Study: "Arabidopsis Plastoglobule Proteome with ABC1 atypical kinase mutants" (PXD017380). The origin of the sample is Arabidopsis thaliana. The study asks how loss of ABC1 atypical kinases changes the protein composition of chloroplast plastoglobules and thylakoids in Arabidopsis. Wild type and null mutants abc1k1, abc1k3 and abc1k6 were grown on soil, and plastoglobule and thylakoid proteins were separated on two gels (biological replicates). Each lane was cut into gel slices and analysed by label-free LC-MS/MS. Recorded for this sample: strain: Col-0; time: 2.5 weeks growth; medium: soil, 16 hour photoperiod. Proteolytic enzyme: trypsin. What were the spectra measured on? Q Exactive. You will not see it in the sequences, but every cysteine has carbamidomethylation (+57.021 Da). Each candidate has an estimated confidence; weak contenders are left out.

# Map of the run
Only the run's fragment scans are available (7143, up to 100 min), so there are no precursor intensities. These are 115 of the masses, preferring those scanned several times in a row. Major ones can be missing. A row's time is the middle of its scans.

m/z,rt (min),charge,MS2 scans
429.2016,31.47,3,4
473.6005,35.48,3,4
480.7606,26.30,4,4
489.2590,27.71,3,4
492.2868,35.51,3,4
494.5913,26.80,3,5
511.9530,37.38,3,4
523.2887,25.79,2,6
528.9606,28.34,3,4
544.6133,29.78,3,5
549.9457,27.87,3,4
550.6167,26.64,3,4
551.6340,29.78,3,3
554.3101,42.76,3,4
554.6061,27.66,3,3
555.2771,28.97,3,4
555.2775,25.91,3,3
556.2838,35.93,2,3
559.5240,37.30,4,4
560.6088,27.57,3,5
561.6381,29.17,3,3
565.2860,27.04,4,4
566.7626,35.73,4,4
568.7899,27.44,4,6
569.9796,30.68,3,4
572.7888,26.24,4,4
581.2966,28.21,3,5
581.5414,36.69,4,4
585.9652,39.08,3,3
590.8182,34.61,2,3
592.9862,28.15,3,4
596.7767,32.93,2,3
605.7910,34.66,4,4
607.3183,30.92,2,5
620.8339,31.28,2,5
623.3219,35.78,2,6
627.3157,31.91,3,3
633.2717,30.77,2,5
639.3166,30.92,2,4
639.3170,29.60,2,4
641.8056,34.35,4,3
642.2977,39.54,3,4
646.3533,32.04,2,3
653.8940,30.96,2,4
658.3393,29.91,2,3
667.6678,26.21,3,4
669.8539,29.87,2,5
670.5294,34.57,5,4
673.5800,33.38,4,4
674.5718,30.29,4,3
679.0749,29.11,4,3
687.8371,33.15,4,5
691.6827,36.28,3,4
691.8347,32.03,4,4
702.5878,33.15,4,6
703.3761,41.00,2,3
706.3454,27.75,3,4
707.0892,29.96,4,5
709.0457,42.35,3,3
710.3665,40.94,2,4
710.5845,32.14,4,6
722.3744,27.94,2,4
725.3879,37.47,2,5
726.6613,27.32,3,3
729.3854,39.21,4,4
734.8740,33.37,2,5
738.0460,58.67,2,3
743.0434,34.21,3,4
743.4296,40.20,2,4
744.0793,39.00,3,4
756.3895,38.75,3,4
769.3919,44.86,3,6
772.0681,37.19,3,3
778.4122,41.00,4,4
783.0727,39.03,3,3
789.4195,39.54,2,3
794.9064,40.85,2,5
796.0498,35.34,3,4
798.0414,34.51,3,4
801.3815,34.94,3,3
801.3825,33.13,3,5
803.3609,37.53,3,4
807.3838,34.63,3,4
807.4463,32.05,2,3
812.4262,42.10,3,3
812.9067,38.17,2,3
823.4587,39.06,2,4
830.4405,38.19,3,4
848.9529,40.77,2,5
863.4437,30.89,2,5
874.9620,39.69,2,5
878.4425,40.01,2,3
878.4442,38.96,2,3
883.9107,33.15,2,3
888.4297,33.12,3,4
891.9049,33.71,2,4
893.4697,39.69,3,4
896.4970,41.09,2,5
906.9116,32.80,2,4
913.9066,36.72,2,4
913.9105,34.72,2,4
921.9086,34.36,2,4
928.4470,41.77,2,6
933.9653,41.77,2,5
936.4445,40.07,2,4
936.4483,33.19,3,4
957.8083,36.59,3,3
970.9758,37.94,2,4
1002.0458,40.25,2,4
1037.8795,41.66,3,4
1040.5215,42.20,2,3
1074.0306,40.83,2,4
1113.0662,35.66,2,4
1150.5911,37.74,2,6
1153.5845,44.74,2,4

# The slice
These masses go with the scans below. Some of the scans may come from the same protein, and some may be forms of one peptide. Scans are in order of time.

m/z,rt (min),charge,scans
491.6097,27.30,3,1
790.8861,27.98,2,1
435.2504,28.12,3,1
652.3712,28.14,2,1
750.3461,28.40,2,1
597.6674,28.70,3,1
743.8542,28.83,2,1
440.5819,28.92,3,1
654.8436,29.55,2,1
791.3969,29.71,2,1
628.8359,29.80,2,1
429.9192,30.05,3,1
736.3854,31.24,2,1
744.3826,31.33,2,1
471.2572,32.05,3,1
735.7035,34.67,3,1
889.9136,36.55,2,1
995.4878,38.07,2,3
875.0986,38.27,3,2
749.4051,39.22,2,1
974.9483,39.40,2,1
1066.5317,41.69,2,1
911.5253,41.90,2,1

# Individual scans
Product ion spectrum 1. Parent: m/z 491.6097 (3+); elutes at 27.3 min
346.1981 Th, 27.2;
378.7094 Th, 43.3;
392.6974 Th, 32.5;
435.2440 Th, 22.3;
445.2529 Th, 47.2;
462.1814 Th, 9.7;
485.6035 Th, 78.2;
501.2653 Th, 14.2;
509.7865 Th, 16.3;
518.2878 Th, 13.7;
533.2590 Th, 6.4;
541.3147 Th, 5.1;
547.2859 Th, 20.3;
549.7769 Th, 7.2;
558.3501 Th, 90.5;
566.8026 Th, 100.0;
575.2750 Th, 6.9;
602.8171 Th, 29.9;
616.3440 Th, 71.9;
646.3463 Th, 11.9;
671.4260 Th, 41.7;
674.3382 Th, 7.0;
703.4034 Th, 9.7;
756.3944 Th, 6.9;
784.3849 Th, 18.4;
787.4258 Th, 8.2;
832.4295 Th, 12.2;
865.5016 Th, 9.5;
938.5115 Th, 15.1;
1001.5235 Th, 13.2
Peak annotations:
392.6974  b7-18^2+
445.2529  y4
485.6035  precursor-18^3+
501.2653  y9-17^2+
509.7865  y9^2+
541.3147  y5-17
558.3501  y5
566.8026  y10^2+
616.3440  y11^2+
671.4260  y6
784.3849  b7-18
865.5016  y8
1001.5235  y9-17
Putative peptide: QLVNH(ox)GHILVNGR
P(correct): 0.65
Alternatives: QLVNHGH(ox)ILVNGR - 0.10

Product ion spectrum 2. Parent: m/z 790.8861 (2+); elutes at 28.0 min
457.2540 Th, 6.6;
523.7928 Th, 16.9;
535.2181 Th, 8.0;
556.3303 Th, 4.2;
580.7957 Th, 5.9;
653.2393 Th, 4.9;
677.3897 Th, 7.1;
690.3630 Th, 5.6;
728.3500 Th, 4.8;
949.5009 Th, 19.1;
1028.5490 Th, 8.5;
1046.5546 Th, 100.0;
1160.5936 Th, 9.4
Peak annotations:
535.2181  b5
580.7957  y12^2+
677.3897  y7
949.5009  y10
1028.5490  y11-18
1046.5546  y11
1160.5936  y12
Putative peptide: FSGENPGTNGVSLSSK
P(correct): 0.90

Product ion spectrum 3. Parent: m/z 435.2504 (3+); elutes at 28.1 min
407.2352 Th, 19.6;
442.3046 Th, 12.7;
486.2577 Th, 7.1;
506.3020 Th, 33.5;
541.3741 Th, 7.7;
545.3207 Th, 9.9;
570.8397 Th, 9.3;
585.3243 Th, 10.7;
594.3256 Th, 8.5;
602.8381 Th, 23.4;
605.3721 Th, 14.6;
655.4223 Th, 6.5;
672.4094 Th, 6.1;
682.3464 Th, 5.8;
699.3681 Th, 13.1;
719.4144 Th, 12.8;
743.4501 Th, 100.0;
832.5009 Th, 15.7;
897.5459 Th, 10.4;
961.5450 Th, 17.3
Peak annotations:
407.2352  y3
442.3046  y4-64
486.2577  int. DKEL
506.3020  y4
541.3741  y5-64
545.3207  y9^2+
570.8397  y10-64^2+
585.3243  b5
594.3256  y10-17^2+
602.8381  y10^2+
605.3721  y5
682.3464  b6-17
699.3681  b6
719.4144  y6
832.5009  y7
897.5459  y8-64
961.5450  y8
Putative peptide: VDKELNVVM(ox)IK
P(correct): 0.99

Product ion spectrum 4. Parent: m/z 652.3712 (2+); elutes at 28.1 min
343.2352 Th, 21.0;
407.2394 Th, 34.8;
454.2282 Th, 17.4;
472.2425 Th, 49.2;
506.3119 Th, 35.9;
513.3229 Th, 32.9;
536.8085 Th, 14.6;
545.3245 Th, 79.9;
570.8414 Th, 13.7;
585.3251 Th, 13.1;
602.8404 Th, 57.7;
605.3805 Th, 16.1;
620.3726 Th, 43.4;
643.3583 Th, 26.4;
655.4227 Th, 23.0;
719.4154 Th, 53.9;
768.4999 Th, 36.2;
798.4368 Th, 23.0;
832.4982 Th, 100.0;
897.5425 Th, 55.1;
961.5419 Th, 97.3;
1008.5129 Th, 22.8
The same neutral mass as scan 3, in a different charge state and at about the same time. Recurring here: scan 3's b5, y3, y5, y6, y7, y8, y9^2+ and y10^2+.
Peak annotations:
343.2352  y3-64
407.2394  y3
454.2282  b4-18
472.2425  b4
513.3229  y9-64^2+
536.8085  y9-17^2+
545.3245  y9^2+
570.8414  y10-64^2+
585.3251  b5
602.8404  y10^2+
605.3805  y5
620.3726  precursor-64^2+
643.3583  precursor-18^2+
719.4154  y6
768.4999  y7-64
798.4368  b7
832.4982  y7
897.5425  y8-64
961.5419  y8
Putative peptide: VDKELNVVM(ox)IK
P(correct): 0.99

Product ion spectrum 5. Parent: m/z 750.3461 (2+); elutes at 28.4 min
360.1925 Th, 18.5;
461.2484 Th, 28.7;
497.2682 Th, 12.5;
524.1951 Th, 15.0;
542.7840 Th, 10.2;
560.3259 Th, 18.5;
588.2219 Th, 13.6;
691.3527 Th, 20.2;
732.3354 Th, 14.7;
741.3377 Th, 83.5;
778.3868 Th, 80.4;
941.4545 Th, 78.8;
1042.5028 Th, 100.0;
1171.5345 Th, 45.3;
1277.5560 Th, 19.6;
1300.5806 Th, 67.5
Peak annotations:
360.1925  y3
461.2484  y4
560.3259  y5
691.3527  y6
741.3377  precursor-18^2+
778.3868  y7
941.4545  y8
1042.5028  y9
1171.5345  y10
1300.5806  y11
Putative peptide: QAEETYSMVTANR
P(correct): 0.99

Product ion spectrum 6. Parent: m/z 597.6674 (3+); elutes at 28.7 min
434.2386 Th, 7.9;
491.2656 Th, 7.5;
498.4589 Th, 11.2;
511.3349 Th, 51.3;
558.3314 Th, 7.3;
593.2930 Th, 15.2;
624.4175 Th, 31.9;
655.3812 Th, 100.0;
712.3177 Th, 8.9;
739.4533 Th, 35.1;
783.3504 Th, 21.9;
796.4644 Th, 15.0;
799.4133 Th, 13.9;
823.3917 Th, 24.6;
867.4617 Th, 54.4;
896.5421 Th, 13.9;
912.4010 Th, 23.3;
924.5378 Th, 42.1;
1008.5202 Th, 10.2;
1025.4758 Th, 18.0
Peak annotations:
434.2386  y9^2+
511.3349  b5
558.3314  y6
624.4175  b6
655.3812  y7
739.4533  b7
796.4644  b8
867.4617  y9
896.5421  a9
924.5378  b9
Putative peptide: RLVAAIDGQPDPGGPTVK
P(correct): 0.90

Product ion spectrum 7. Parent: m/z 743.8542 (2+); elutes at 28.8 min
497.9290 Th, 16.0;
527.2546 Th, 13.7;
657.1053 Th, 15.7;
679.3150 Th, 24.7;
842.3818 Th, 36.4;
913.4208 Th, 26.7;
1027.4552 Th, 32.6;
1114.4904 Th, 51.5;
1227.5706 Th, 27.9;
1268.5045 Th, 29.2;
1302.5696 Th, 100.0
Peak annotations:
679.3150  y5
842.3818  y6
913.4208  y7
1027.4552  y8
1114.4904  y9
1302.5696  y11
Putative peptide: AISTSNAYNDQFR
P(correct): 0.99

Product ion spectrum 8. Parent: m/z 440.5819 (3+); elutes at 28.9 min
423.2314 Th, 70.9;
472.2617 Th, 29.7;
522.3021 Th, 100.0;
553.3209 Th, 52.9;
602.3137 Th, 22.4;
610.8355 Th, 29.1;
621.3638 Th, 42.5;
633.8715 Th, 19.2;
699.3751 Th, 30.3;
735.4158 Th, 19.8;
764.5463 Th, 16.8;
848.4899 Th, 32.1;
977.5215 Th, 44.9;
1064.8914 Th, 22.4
Compared with scan 3, this peptide measures about 15.99 Da heavier. Recurring here: that scan's b6. Moved by the same mass: scan 3's y3 to 423.2314, y4 to 522.3021, y5 to 621.3638, y6 to 735.4158, y7 to 848.4899.
Peak annotations:
423.2314  y3
522.3021  y4
553.3209  y9^2+
602.3137  y10-17^2+
610.8355  y10^2+
621.3638  y5
699.3751  b6
735.4158  y6
848.4899  y7
977.5215  y8
Putative peptide: VDKELNVVM(diox)IK
P(correct): 0.90

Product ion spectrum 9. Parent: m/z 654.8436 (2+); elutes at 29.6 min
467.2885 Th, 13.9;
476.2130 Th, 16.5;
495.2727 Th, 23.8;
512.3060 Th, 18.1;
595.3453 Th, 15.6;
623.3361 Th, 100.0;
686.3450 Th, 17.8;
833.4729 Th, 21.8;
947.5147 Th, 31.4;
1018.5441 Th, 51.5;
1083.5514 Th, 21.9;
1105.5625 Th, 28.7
Peak annotations:
476.2130  y6
495.2727  b4
623.3361  b5
686.3450  y8
833.4729  b7
947.5147  b9
1018.5441  b10
1105.5625  b11
Putative peptide: IMIHQPLGGASGQ
P(correct): 0.99

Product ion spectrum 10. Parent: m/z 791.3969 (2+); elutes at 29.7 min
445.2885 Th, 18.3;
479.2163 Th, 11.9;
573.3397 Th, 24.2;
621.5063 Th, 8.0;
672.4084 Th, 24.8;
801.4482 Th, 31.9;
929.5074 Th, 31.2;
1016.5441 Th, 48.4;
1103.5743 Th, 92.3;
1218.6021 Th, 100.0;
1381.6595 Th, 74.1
Peak annotations:
479.2163  b4
573.3397  y5
672.4084  y6
801.4482  y7
929.5074  y8
1016.5441  y9
1103.5743  y10
1218.6021  y11
1381.6595  y12
Putative peptide: VTYDSSQEVQNAIK
P(correct): 0.99

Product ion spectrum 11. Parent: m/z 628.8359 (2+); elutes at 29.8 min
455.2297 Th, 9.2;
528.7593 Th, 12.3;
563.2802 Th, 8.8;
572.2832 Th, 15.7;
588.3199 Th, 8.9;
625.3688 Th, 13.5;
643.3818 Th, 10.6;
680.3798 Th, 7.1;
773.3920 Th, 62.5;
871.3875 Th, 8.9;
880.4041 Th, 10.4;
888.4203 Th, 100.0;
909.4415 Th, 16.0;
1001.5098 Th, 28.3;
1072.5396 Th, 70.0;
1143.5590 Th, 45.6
Peak annotations:
563.2802  y11-18^2+
572.2832  y11^2+
588.3199  y5
773.3920  y7
871.3875  y8-17
888.4203  y8
1001.5098  y9
1072.5396  y10
1143.5590  y11
Putative peptide: IAALDGQNLEGR
P(correct): 0.99

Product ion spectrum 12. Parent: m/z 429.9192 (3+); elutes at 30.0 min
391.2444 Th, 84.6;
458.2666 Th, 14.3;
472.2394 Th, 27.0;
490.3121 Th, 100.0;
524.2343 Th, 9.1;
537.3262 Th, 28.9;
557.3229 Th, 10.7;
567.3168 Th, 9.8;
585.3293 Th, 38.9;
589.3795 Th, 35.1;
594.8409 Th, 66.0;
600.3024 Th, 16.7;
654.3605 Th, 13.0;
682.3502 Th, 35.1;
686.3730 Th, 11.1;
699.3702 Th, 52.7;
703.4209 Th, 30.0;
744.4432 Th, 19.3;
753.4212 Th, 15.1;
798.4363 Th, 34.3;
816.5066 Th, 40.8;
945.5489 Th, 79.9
Against scan 4, the neutral mass is about 15.99 Da lighter. The peaks in common include scan 4's b4, b5 and b7. Shifted by that mass: scan 4's y3 to 391.2444, y5 to 589.3795, y6 to 703.4209, y7 to 816.5066, y8 to 945.5489.
Peak annotations:
391.2444  y3
472.2394  b4
490.3121  y4
537.3262  y9^2+
567.3168  b5-18
585.3293  b5
589.3795  y5
594.8409  y10^2+
682.3502  b6-17
699.3702  b6
703.4209  y6
798.4363  b7
816.5066  y7
945.5489  y8
Putative peptide: VDKELNVVMIK
P(correct): 0.99

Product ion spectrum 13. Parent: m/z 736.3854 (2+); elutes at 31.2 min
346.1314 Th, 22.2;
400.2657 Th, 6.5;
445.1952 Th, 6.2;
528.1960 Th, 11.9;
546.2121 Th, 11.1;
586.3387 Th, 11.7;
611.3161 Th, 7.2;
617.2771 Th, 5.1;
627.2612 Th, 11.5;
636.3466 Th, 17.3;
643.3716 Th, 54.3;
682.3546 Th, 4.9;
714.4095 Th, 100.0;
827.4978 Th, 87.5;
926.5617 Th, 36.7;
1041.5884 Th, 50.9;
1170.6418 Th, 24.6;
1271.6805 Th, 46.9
Peak annotations:
400.2657  y3
445.1952  int. TEDV
528.1960  b5-18
546.2121  b5
627.2612  b6-18
636.3466  y11^2+
643.3716  y5
714.4095  y6
827.4978  y7
926.5617  y8
1041.5884  y9
1170.6418  y10
1271.6805  y11
Putative peptide: AETEDVIAGWRPK
P(correct): 0.99

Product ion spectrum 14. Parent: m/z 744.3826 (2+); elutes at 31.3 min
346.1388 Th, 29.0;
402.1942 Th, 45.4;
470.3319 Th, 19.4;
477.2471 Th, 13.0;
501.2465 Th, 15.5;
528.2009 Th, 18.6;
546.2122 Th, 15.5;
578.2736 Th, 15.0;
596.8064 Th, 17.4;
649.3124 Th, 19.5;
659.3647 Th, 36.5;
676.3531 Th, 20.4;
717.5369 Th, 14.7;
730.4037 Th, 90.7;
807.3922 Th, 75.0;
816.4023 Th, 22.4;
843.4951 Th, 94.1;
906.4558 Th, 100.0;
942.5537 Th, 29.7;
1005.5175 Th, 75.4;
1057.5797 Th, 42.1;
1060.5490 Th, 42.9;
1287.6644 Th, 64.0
Compared with scan 13, this peptide measures about 15.99 Da heavier. The peaks in common include that scan's b5. Shifted by that mass: scan 13's y5 to 659.3647, y6 to 730.4037, y7 to 843.4951, y8 to 942.5537, y9 to 1057.5797.
Peak annotations:
528.2009  b5-18
546.2122  b5
659.3647  y5
730.4037  y6
843.4951  y7
942.5537  y8
1057.5797  y9
1287.6644  y11
Putative peptide: AETEDVIAGW(ox)RPK
P(correct): 0.55
Alternatives: AETEDVIAGWRP(ox)K - 0.15

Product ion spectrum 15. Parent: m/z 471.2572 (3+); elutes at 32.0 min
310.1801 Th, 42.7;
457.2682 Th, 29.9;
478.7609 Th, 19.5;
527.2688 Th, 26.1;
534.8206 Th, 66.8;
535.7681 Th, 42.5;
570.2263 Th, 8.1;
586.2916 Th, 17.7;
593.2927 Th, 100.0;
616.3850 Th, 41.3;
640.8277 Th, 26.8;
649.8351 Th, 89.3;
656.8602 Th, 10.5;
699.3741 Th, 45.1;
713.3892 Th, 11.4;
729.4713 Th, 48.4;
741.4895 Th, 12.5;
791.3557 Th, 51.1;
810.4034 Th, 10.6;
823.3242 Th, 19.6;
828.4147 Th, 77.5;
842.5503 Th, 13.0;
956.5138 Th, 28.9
Peak annotations:
310.1801  y2
478.7609  y7^2+
527.2688  y8-17^2+
586.2916  y4
593.2927  y9^2+
640.8277  y10-18^2+
649.8351  y10^2+
699.3741  y5
713.3892  b6
810.4034  y6-18
828.4147  y6
956.5138  y7
Putative peptide: ILDNKELEFYK
P(correct): 0.99

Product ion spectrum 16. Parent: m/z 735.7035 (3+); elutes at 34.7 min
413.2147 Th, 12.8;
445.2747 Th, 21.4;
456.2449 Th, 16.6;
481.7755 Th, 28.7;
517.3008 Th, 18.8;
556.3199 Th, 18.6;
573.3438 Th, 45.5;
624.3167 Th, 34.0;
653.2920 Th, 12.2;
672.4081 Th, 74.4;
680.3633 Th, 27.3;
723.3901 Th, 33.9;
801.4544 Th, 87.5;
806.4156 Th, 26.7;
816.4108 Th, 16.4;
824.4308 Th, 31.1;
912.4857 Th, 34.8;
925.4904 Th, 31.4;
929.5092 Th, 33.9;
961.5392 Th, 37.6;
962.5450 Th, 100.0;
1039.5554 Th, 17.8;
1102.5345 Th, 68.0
Against scan 10, the neutral mass is about 623.31 Da heavier. Recurring here: scan 10's y5, y6, y7 and y8. Shifted by that mass: that scan's b4 to 1102.5345 (b10 here).
Peak annotations:
413.2147  int. VQNA
445.2747  y4
456.2449  y8-18^2+
556.3199  y5-17
573.3438  y5
624.3167  b6
672.4081  y6
723.3901  b7
801.4544  y7
806.4156  b8-18
824.4308  b8
912.4857  y8-17
929.5092  y8
1102.5345  b10
Putative peptide: SKGFGFVTYDSSQEVQNAIK
P(correct): 0.90

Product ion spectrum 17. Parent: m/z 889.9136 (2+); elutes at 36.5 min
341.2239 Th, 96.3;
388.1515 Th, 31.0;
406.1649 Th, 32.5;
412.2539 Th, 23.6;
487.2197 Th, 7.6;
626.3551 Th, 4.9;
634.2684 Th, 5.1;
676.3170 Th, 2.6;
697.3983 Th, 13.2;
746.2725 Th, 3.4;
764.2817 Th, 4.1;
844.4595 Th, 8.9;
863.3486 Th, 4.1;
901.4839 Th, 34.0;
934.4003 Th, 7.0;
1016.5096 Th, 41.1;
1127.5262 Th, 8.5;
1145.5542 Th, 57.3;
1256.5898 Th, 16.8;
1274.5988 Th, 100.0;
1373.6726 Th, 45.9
Peak annotations:
341.2239  y3
388.1515  b3-18
406.1649  b3
412.2539  y4
487.2197  b4-18
626.3551  y6
634.2684  b5
697.3983  y7
844.4595  y8
901.4839  y9
1016.5096  y10
1127.5262  y11-18
1145.5542  y11
1256.5898  y12-18
1274.5988  y12
1373.6726  y13
Putative peptide: EFEVEEDGFADVAPPK
P(correct): 0.99

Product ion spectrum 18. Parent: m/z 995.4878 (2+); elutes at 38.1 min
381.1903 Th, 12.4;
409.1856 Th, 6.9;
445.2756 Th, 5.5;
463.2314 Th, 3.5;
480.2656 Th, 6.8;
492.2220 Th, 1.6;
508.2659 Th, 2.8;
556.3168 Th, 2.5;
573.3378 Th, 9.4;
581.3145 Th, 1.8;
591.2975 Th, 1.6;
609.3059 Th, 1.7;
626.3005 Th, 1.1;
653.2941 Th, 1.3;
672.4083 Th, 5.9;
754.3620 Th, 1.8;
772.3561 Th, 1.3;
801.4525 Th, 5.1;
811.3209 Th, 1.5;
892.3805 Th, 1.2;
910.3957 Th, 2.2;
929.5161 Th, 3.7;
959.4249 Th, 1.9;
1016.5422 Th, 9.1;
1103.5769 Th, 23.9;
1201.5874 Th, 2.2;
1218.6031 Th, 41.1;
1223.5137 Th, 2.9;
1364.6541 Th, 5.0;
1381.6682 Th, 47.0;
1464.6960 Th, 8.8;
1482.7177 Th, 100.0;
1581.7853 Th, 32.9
Compared with scan 16, this peptide measures about 215.13 Da lighter. The peaks in common include scan 16's y4, y5, y6, y7 and y8. Shifted by that mass: scan 16's b6 to 409.1856 (b4 here), b8 to 609.3059 (b6 here).
Peak annotations:
409.1856  b4
445.2756  y4
556.3168  y5-17
573.3378  y5
581.3145  a6
591.2975  b6-18
609.3059  b6
672.4083  y6
754.3620  b7-18
801.4525  y7
929.5161  y8
1016.5422  y9
1103.5769  y10
1201.5874  y11-17
1218.6031  y11
1381.6682  y12
1464.6960  y13-18
1482.7177  y13
1581.7853  y14
Putative peptide: GFGFVTYDSSQEVQNAIK
P(correct): 0.99

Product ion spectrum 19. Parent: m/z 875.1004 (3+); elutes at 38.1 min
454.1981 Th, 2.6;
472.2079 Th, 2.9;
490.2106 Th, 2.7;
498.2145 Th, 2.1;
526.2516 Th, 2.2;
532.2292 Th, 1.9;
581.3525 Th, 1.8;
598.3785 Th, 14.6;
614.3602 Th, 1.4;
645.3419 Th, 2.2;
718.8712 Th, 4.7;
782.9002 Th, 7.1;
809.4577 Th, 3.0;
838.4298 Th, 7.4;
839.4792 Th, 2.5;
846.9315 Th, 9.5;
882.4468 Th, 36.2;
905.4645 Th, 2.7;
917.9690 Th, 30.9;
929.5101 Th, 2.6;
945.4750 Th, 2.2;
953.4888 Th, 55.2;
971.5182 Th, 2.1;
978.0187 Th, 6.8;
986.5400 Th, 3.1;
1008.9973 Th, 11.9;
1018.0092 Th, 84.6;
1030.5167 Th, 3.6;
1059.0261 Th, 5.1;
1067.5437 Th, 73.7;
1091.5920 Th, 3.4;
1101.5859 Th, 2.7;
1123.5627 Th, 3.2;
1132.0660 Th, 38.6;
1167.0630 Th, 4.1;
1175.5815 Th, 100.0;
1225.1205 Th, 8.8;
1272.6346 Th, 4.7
Peak annotations:
472.2079  b5-18
581.3525  y5-17
598.3785  y5
645.3419  y11^2+
718.8712  y12^2+
782.9002  y13^2+
846.9315  y14^2+
882.4468  y15^2+
917.9690  y16^2+
953.4888  y17^2+
1008.9973  y18-18^2+
1018.0092  y18^2+
1059.0261  y19-17^2+
1067.5437  y19^2+
1132.0660  y20^2+
1167.0630  y21-17^2+
1175.5815  y21^2+
1225.1205  y22^2+
1272.6346  y11-17
Putative peptide: SSVSEVEAAAQQFNGYELDGRPLR
P(correct): 0.99

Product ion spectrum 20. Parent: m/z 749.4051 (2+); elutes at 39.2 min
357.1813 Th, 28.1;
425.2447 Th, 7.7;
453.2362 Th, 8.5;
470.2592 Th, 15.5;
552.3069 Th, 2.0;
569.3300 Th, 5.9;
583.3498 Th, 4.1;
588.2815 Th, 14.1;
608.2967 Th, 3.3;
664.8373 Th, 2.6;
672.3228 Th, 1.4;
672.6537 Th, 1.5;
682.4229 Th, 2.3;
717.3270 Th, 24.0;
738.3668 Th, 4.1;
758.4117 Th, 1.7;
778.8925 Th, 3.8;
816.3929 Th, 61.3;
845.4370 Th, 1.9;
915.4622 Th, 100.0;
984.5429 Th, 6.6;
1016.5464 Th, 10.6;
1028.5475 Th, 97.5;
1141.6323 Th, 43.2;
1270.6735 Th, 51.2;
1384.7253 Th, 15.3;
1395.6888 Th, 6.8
Peak annotations:
357.1813  b3
453.2362  b4-17
470.2592  b4
583.3498  b5
588.2815  y4
682.4229  b6
717.3270  y5
816.3929  y6
915.4622  y7
1028.5475  y8
1141.6323  y9
1270.6735  y10
1384.7253  y11
Putative peptide: INELLVVEYYSR
P(correct): 0.99

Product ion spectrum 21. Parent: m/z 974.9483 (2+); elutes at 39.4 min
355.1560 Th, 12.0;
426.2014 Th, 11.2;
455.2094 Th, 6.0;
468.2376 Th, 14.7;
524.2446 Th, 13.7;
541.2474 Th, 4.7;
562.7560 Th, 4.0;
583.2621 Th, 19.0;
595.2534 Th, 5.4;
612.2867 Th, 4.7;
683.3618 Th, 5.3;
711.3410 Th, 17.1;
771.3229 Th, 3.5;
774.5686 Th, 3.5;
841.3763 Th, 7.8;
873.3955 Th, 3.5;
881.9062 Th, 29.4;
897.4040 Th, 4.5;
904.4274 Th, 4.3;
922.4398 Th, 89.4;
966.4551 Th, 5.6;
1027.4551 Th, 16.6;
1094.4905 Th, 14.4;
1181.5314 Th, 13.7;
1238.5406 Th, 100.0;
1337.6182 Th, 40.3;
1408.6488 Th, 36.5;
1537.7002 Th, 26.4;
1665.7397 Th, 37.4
Peak annotations: no assignments
Putative peptide: none found

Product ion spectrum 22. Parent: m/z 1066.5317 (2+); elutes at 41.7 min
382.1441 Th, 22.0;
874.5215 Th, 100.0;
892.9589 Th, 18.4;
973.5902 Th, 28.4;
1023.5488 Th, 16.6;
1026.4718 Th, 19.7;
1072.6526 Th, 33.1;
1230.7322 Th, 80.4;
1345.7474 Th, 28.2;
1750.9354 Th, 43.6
Peak annotations:
382.1441  b3
874.5215  y8
973.5902  y9
1072.6526  y10
1230.7322  y12
1345.7474  y13
1750.9354  y16
Putative peptide: M(ox)SFFEEDGTVVPVTVVGFR
P(correct): 0.90

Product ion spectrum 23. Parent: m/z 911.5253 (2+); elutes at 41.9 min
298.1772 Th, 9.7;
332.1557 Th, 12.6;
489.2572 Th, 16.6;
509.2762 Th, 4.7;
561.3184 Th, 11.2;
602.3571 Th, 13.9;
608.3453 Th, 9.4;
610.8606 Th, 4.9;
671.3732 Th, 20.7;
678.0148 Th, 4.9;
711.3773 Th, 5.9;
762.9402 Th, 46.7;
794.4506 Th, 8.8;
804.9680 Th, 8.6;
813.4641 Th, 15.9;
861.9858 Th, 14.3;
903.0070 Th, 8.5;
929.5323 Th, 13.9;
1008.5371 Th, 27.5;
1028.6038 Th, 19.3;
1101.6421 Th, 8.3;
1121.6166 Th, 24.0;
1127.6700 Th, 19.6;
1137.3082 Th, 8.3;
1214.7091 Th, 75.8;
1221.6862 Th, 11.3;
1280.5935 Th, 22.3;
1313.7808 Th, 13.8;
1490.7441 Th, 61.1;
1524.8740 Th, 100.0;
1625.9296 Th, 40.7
Peak annotations:
298.1772  b3
509.2762  b5
602.3571  y5
608.3453  b6
762.9402  y14^2+
794.4506  b8
813.4641  y15^2+
861.9858  y16^2+
903.0070  precursor-17^2+
929.5323  y8
1008.5371  b10
1028.6038  y9
1121.6166  b11
1127.6700  y10
1214.7091  y11
1313.7808  y12
1524.8740  y14
1625.9296  y15
Putative peptide: VPTPNVSVVDLVINVEK
P(correct): 0.99

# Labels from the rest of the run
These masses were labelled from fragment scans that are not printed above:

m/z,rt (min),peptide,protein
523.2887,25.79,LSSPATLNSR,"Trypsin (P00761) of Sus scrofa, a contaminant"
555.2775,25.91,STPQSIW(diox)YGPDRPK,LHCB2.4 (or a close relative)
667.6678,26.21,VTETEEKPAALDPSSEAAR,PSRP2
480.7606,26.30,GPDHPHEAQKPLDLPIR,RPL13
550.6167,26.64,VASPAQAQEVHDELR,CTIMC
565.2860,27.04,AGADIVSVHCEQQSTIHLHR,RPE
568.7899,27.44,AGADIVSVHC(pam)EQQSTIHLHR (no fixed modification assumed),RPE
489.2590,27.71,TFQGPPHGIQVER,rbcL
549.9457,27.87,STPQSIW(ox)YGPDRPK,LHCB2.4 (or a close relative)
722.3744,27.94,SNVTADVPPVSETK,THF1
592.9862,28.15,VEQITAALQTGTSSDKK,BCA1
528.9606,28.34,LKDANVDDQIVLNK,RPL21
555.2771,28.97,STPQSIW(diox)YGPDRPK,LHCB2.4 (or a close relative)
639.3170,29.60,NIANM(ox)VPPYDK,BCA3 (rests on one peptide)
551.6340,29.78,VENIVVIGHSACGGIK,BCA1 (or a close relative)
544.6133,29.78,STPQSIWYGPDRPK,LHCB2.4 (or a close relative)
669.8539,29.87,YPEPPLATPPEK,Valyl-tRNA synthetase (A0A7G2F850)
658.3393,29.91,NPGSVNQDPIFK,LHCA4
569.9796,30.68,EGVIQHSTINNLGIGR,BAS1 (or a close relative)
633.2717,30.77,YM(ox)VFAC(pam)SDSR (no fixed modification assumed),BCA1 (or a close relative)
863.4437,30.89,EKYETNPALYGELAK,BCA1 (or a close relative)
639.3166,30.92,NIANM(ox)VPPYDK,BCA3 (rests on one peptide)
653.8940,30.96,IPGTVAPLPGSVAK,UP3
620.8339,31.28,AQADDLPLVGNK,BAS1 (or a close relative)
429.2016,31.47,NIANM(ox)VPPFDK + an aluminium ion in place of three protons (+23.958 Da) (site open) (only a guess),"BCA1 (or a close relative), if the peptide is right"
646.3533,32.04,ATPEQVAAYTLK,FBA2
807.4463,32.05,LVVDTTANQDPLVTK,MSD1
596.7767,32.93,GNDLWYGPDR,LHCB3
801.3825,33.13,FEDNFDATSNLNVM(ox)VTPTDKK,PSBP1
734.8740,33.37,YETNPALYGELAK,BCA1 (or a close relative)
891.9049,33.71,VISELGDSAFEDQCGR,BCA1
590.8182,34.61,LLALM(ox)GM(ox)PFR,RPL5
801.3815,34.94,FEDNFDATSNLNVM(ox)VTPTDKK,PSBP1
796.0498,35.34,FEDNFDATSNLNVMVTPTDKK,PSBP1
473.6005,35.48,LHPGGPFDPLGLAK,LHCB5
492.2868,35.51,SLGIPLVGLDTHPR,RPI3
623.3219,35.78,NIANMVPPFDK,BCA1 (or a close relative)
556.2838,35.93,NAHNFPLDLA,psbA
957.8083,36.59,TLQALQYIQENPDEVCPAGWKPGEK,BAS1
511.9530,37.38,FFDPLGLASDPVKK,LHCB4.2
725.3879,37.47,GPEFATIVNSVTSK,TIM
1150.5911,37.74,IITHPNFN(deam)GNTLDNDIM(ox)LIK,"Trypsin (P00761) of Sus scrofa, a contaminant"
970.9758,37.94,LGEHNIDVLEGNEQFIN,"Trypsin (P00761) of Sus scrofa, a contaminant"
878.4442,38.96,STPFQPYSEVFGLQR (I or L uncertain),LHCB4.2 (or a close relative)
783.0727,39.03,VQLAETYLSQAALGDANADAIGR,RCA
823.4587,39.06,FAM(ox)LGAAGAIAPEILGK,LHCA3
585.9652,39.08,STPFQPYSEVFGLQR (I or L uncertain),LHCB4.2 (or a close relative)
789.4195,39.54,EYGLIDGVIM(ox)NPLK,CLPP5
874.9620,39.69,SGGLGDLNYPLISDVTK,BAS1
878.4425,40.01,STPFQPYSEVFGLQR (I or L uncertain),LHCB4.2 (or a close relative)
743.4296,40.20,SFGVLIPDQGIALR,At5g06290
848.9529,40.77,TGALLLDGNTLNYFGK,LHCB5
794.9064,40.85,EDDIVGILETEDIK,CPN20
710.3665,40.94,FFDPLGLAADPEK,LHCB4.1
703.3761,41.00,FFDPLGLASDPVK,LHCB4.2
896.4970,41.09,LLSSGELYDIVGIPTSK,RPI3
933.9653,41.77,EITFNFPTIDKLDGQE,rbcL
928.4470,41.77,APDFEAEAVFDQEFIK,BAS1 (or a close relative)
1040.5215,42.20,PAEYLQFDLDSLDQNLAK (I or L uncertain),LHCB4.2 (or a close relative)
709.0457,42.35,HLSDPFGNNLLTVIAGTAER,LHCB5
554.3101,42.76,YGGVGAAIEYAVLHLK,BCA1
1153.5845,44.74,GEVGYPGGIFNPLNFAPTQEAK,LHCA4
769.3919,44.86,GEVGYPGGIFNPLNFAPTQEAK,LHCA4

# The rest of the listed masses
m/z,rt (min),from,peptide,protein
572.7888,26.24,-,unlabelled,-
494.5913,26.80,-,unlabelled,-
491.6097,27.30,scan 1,QLVNH(ox)GHILVNGR (uncertain),"rps4, if the peptide is right"
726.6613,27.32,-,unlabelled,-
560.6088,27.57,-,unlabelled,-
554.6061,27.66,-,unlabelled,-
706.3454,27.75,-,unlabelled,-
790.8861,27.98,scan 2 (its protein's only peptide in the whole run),FSGENPGTNGVSLSSK,LSF2 (rests on one peptide)
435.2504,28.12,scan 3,VDKELNVVM(ox)IK,RPL3A
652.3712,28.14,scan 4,VDKELNVVM(ox)IK,RPL3A
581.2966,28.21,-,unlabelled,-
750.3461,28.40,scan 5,QAEETYSMVTANR,psbD
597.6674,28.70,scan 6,RLVAAIDGQPDPGGPTVK,At1g54780
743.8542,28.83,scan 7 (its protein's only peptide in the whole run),AISTSNAYNDQFR,Transaldolase (A0A654G0W2) (rests on one peptide)
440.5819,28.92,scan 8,VDKELNVVM(diox)IK,RPL3A
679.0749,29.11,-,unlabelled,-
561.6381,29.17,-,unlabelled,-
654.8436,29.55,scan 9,IMIHQPLGGASGQ,CLPP4
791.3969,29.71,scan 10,VTYDSSQEVQNAIK,CP29B
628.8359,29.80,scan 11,IAALDGQNLEGR,CP31B
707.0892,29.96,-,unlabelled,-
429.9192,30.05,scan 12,VDKELNVVMIK,RPL3A
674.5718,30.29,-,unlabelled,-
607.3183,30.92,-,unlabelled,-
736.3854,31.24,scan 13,AETEDVIAGWRPK,Valyl-tRNA synthetase (A0A7G2F850)
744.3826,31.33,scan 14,AETEDVIAGW(ox)RPK (uncertain),"Valyl-tRNA synthetase (A0A7G2F850), if the peptide is right"
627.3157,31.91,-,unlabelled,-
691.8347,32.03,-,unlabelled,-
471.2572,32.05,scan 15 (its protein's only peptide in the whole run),ILDNKELEFYK,HO1 (or a close relative) (rests on one peptide)
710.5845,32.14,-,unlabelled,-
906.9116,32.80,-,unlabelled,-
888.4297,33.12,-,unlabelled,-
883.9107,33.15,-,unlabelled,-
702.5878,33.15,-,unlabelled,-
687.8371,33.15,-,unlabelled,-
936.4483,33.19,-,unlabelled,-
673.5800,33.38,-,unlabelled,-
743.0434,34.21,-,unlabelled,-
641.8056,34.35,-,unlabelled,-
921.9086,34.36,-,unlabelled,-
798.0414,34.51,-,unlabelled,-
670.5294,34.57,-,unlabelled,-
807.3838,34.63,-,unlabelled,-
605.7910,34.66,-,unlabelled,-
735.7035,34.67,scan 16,SKGFGFVTYDSSQEVQNAIK,CP29B
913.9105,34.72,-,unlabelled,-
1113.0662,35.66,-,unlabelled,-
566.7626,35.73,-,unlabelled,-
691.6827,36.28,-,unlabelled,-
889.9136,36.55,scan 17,EFEVEEDGFADVAPPK,CP29B
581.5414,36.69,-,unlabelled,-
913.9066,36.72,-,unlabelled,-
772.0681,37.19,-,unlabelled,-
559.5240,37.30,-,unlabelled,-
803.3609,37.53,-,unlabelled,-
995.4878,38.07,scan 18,GFGFVTYDSSQEVQNAIK,CP29B
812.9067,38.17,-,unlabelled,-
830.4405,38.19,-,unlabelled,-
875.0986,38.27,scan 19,SSVSEVEAAAQQFNGYELDGRPLR,CP29B
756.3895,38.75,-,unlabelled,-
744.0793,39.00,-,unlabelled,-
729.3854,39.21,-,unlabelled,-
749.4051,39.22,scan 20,INELLVVEYYSR,rps4
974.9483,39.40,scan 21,unlabelled,-
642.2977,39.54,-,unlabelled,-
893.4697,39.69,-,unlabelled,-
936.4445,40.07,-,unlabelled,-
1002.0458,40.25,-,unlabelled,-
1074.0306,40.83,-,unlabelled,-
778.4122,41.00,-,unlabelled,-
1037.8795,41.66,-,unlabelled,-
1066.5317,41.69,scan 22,M(ox)SFFEEDGTVVPVTVVGFR,RPL3A
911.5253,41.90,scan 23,VPTPNVSVVDLVINVEK,GAPB
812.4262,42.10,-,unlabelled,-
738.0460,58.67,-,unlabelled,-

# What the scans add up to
- Scans 3, 4, 8, 12 and 22: 2 peptides of Large ribosomal subunit protein uL3c (RPL3A, Q9SKX4). These scans cover residues 66-84 and 235-245 of its 271 residues.
- Scans 10, 16, 17, 18 and 19: 5 peptides of RNA-binding protein CP29B, chloroplastic (CP29B, Q9ZUU4). These scans cover residues 68-83, 140-163 and 244-263 of its 289 residues.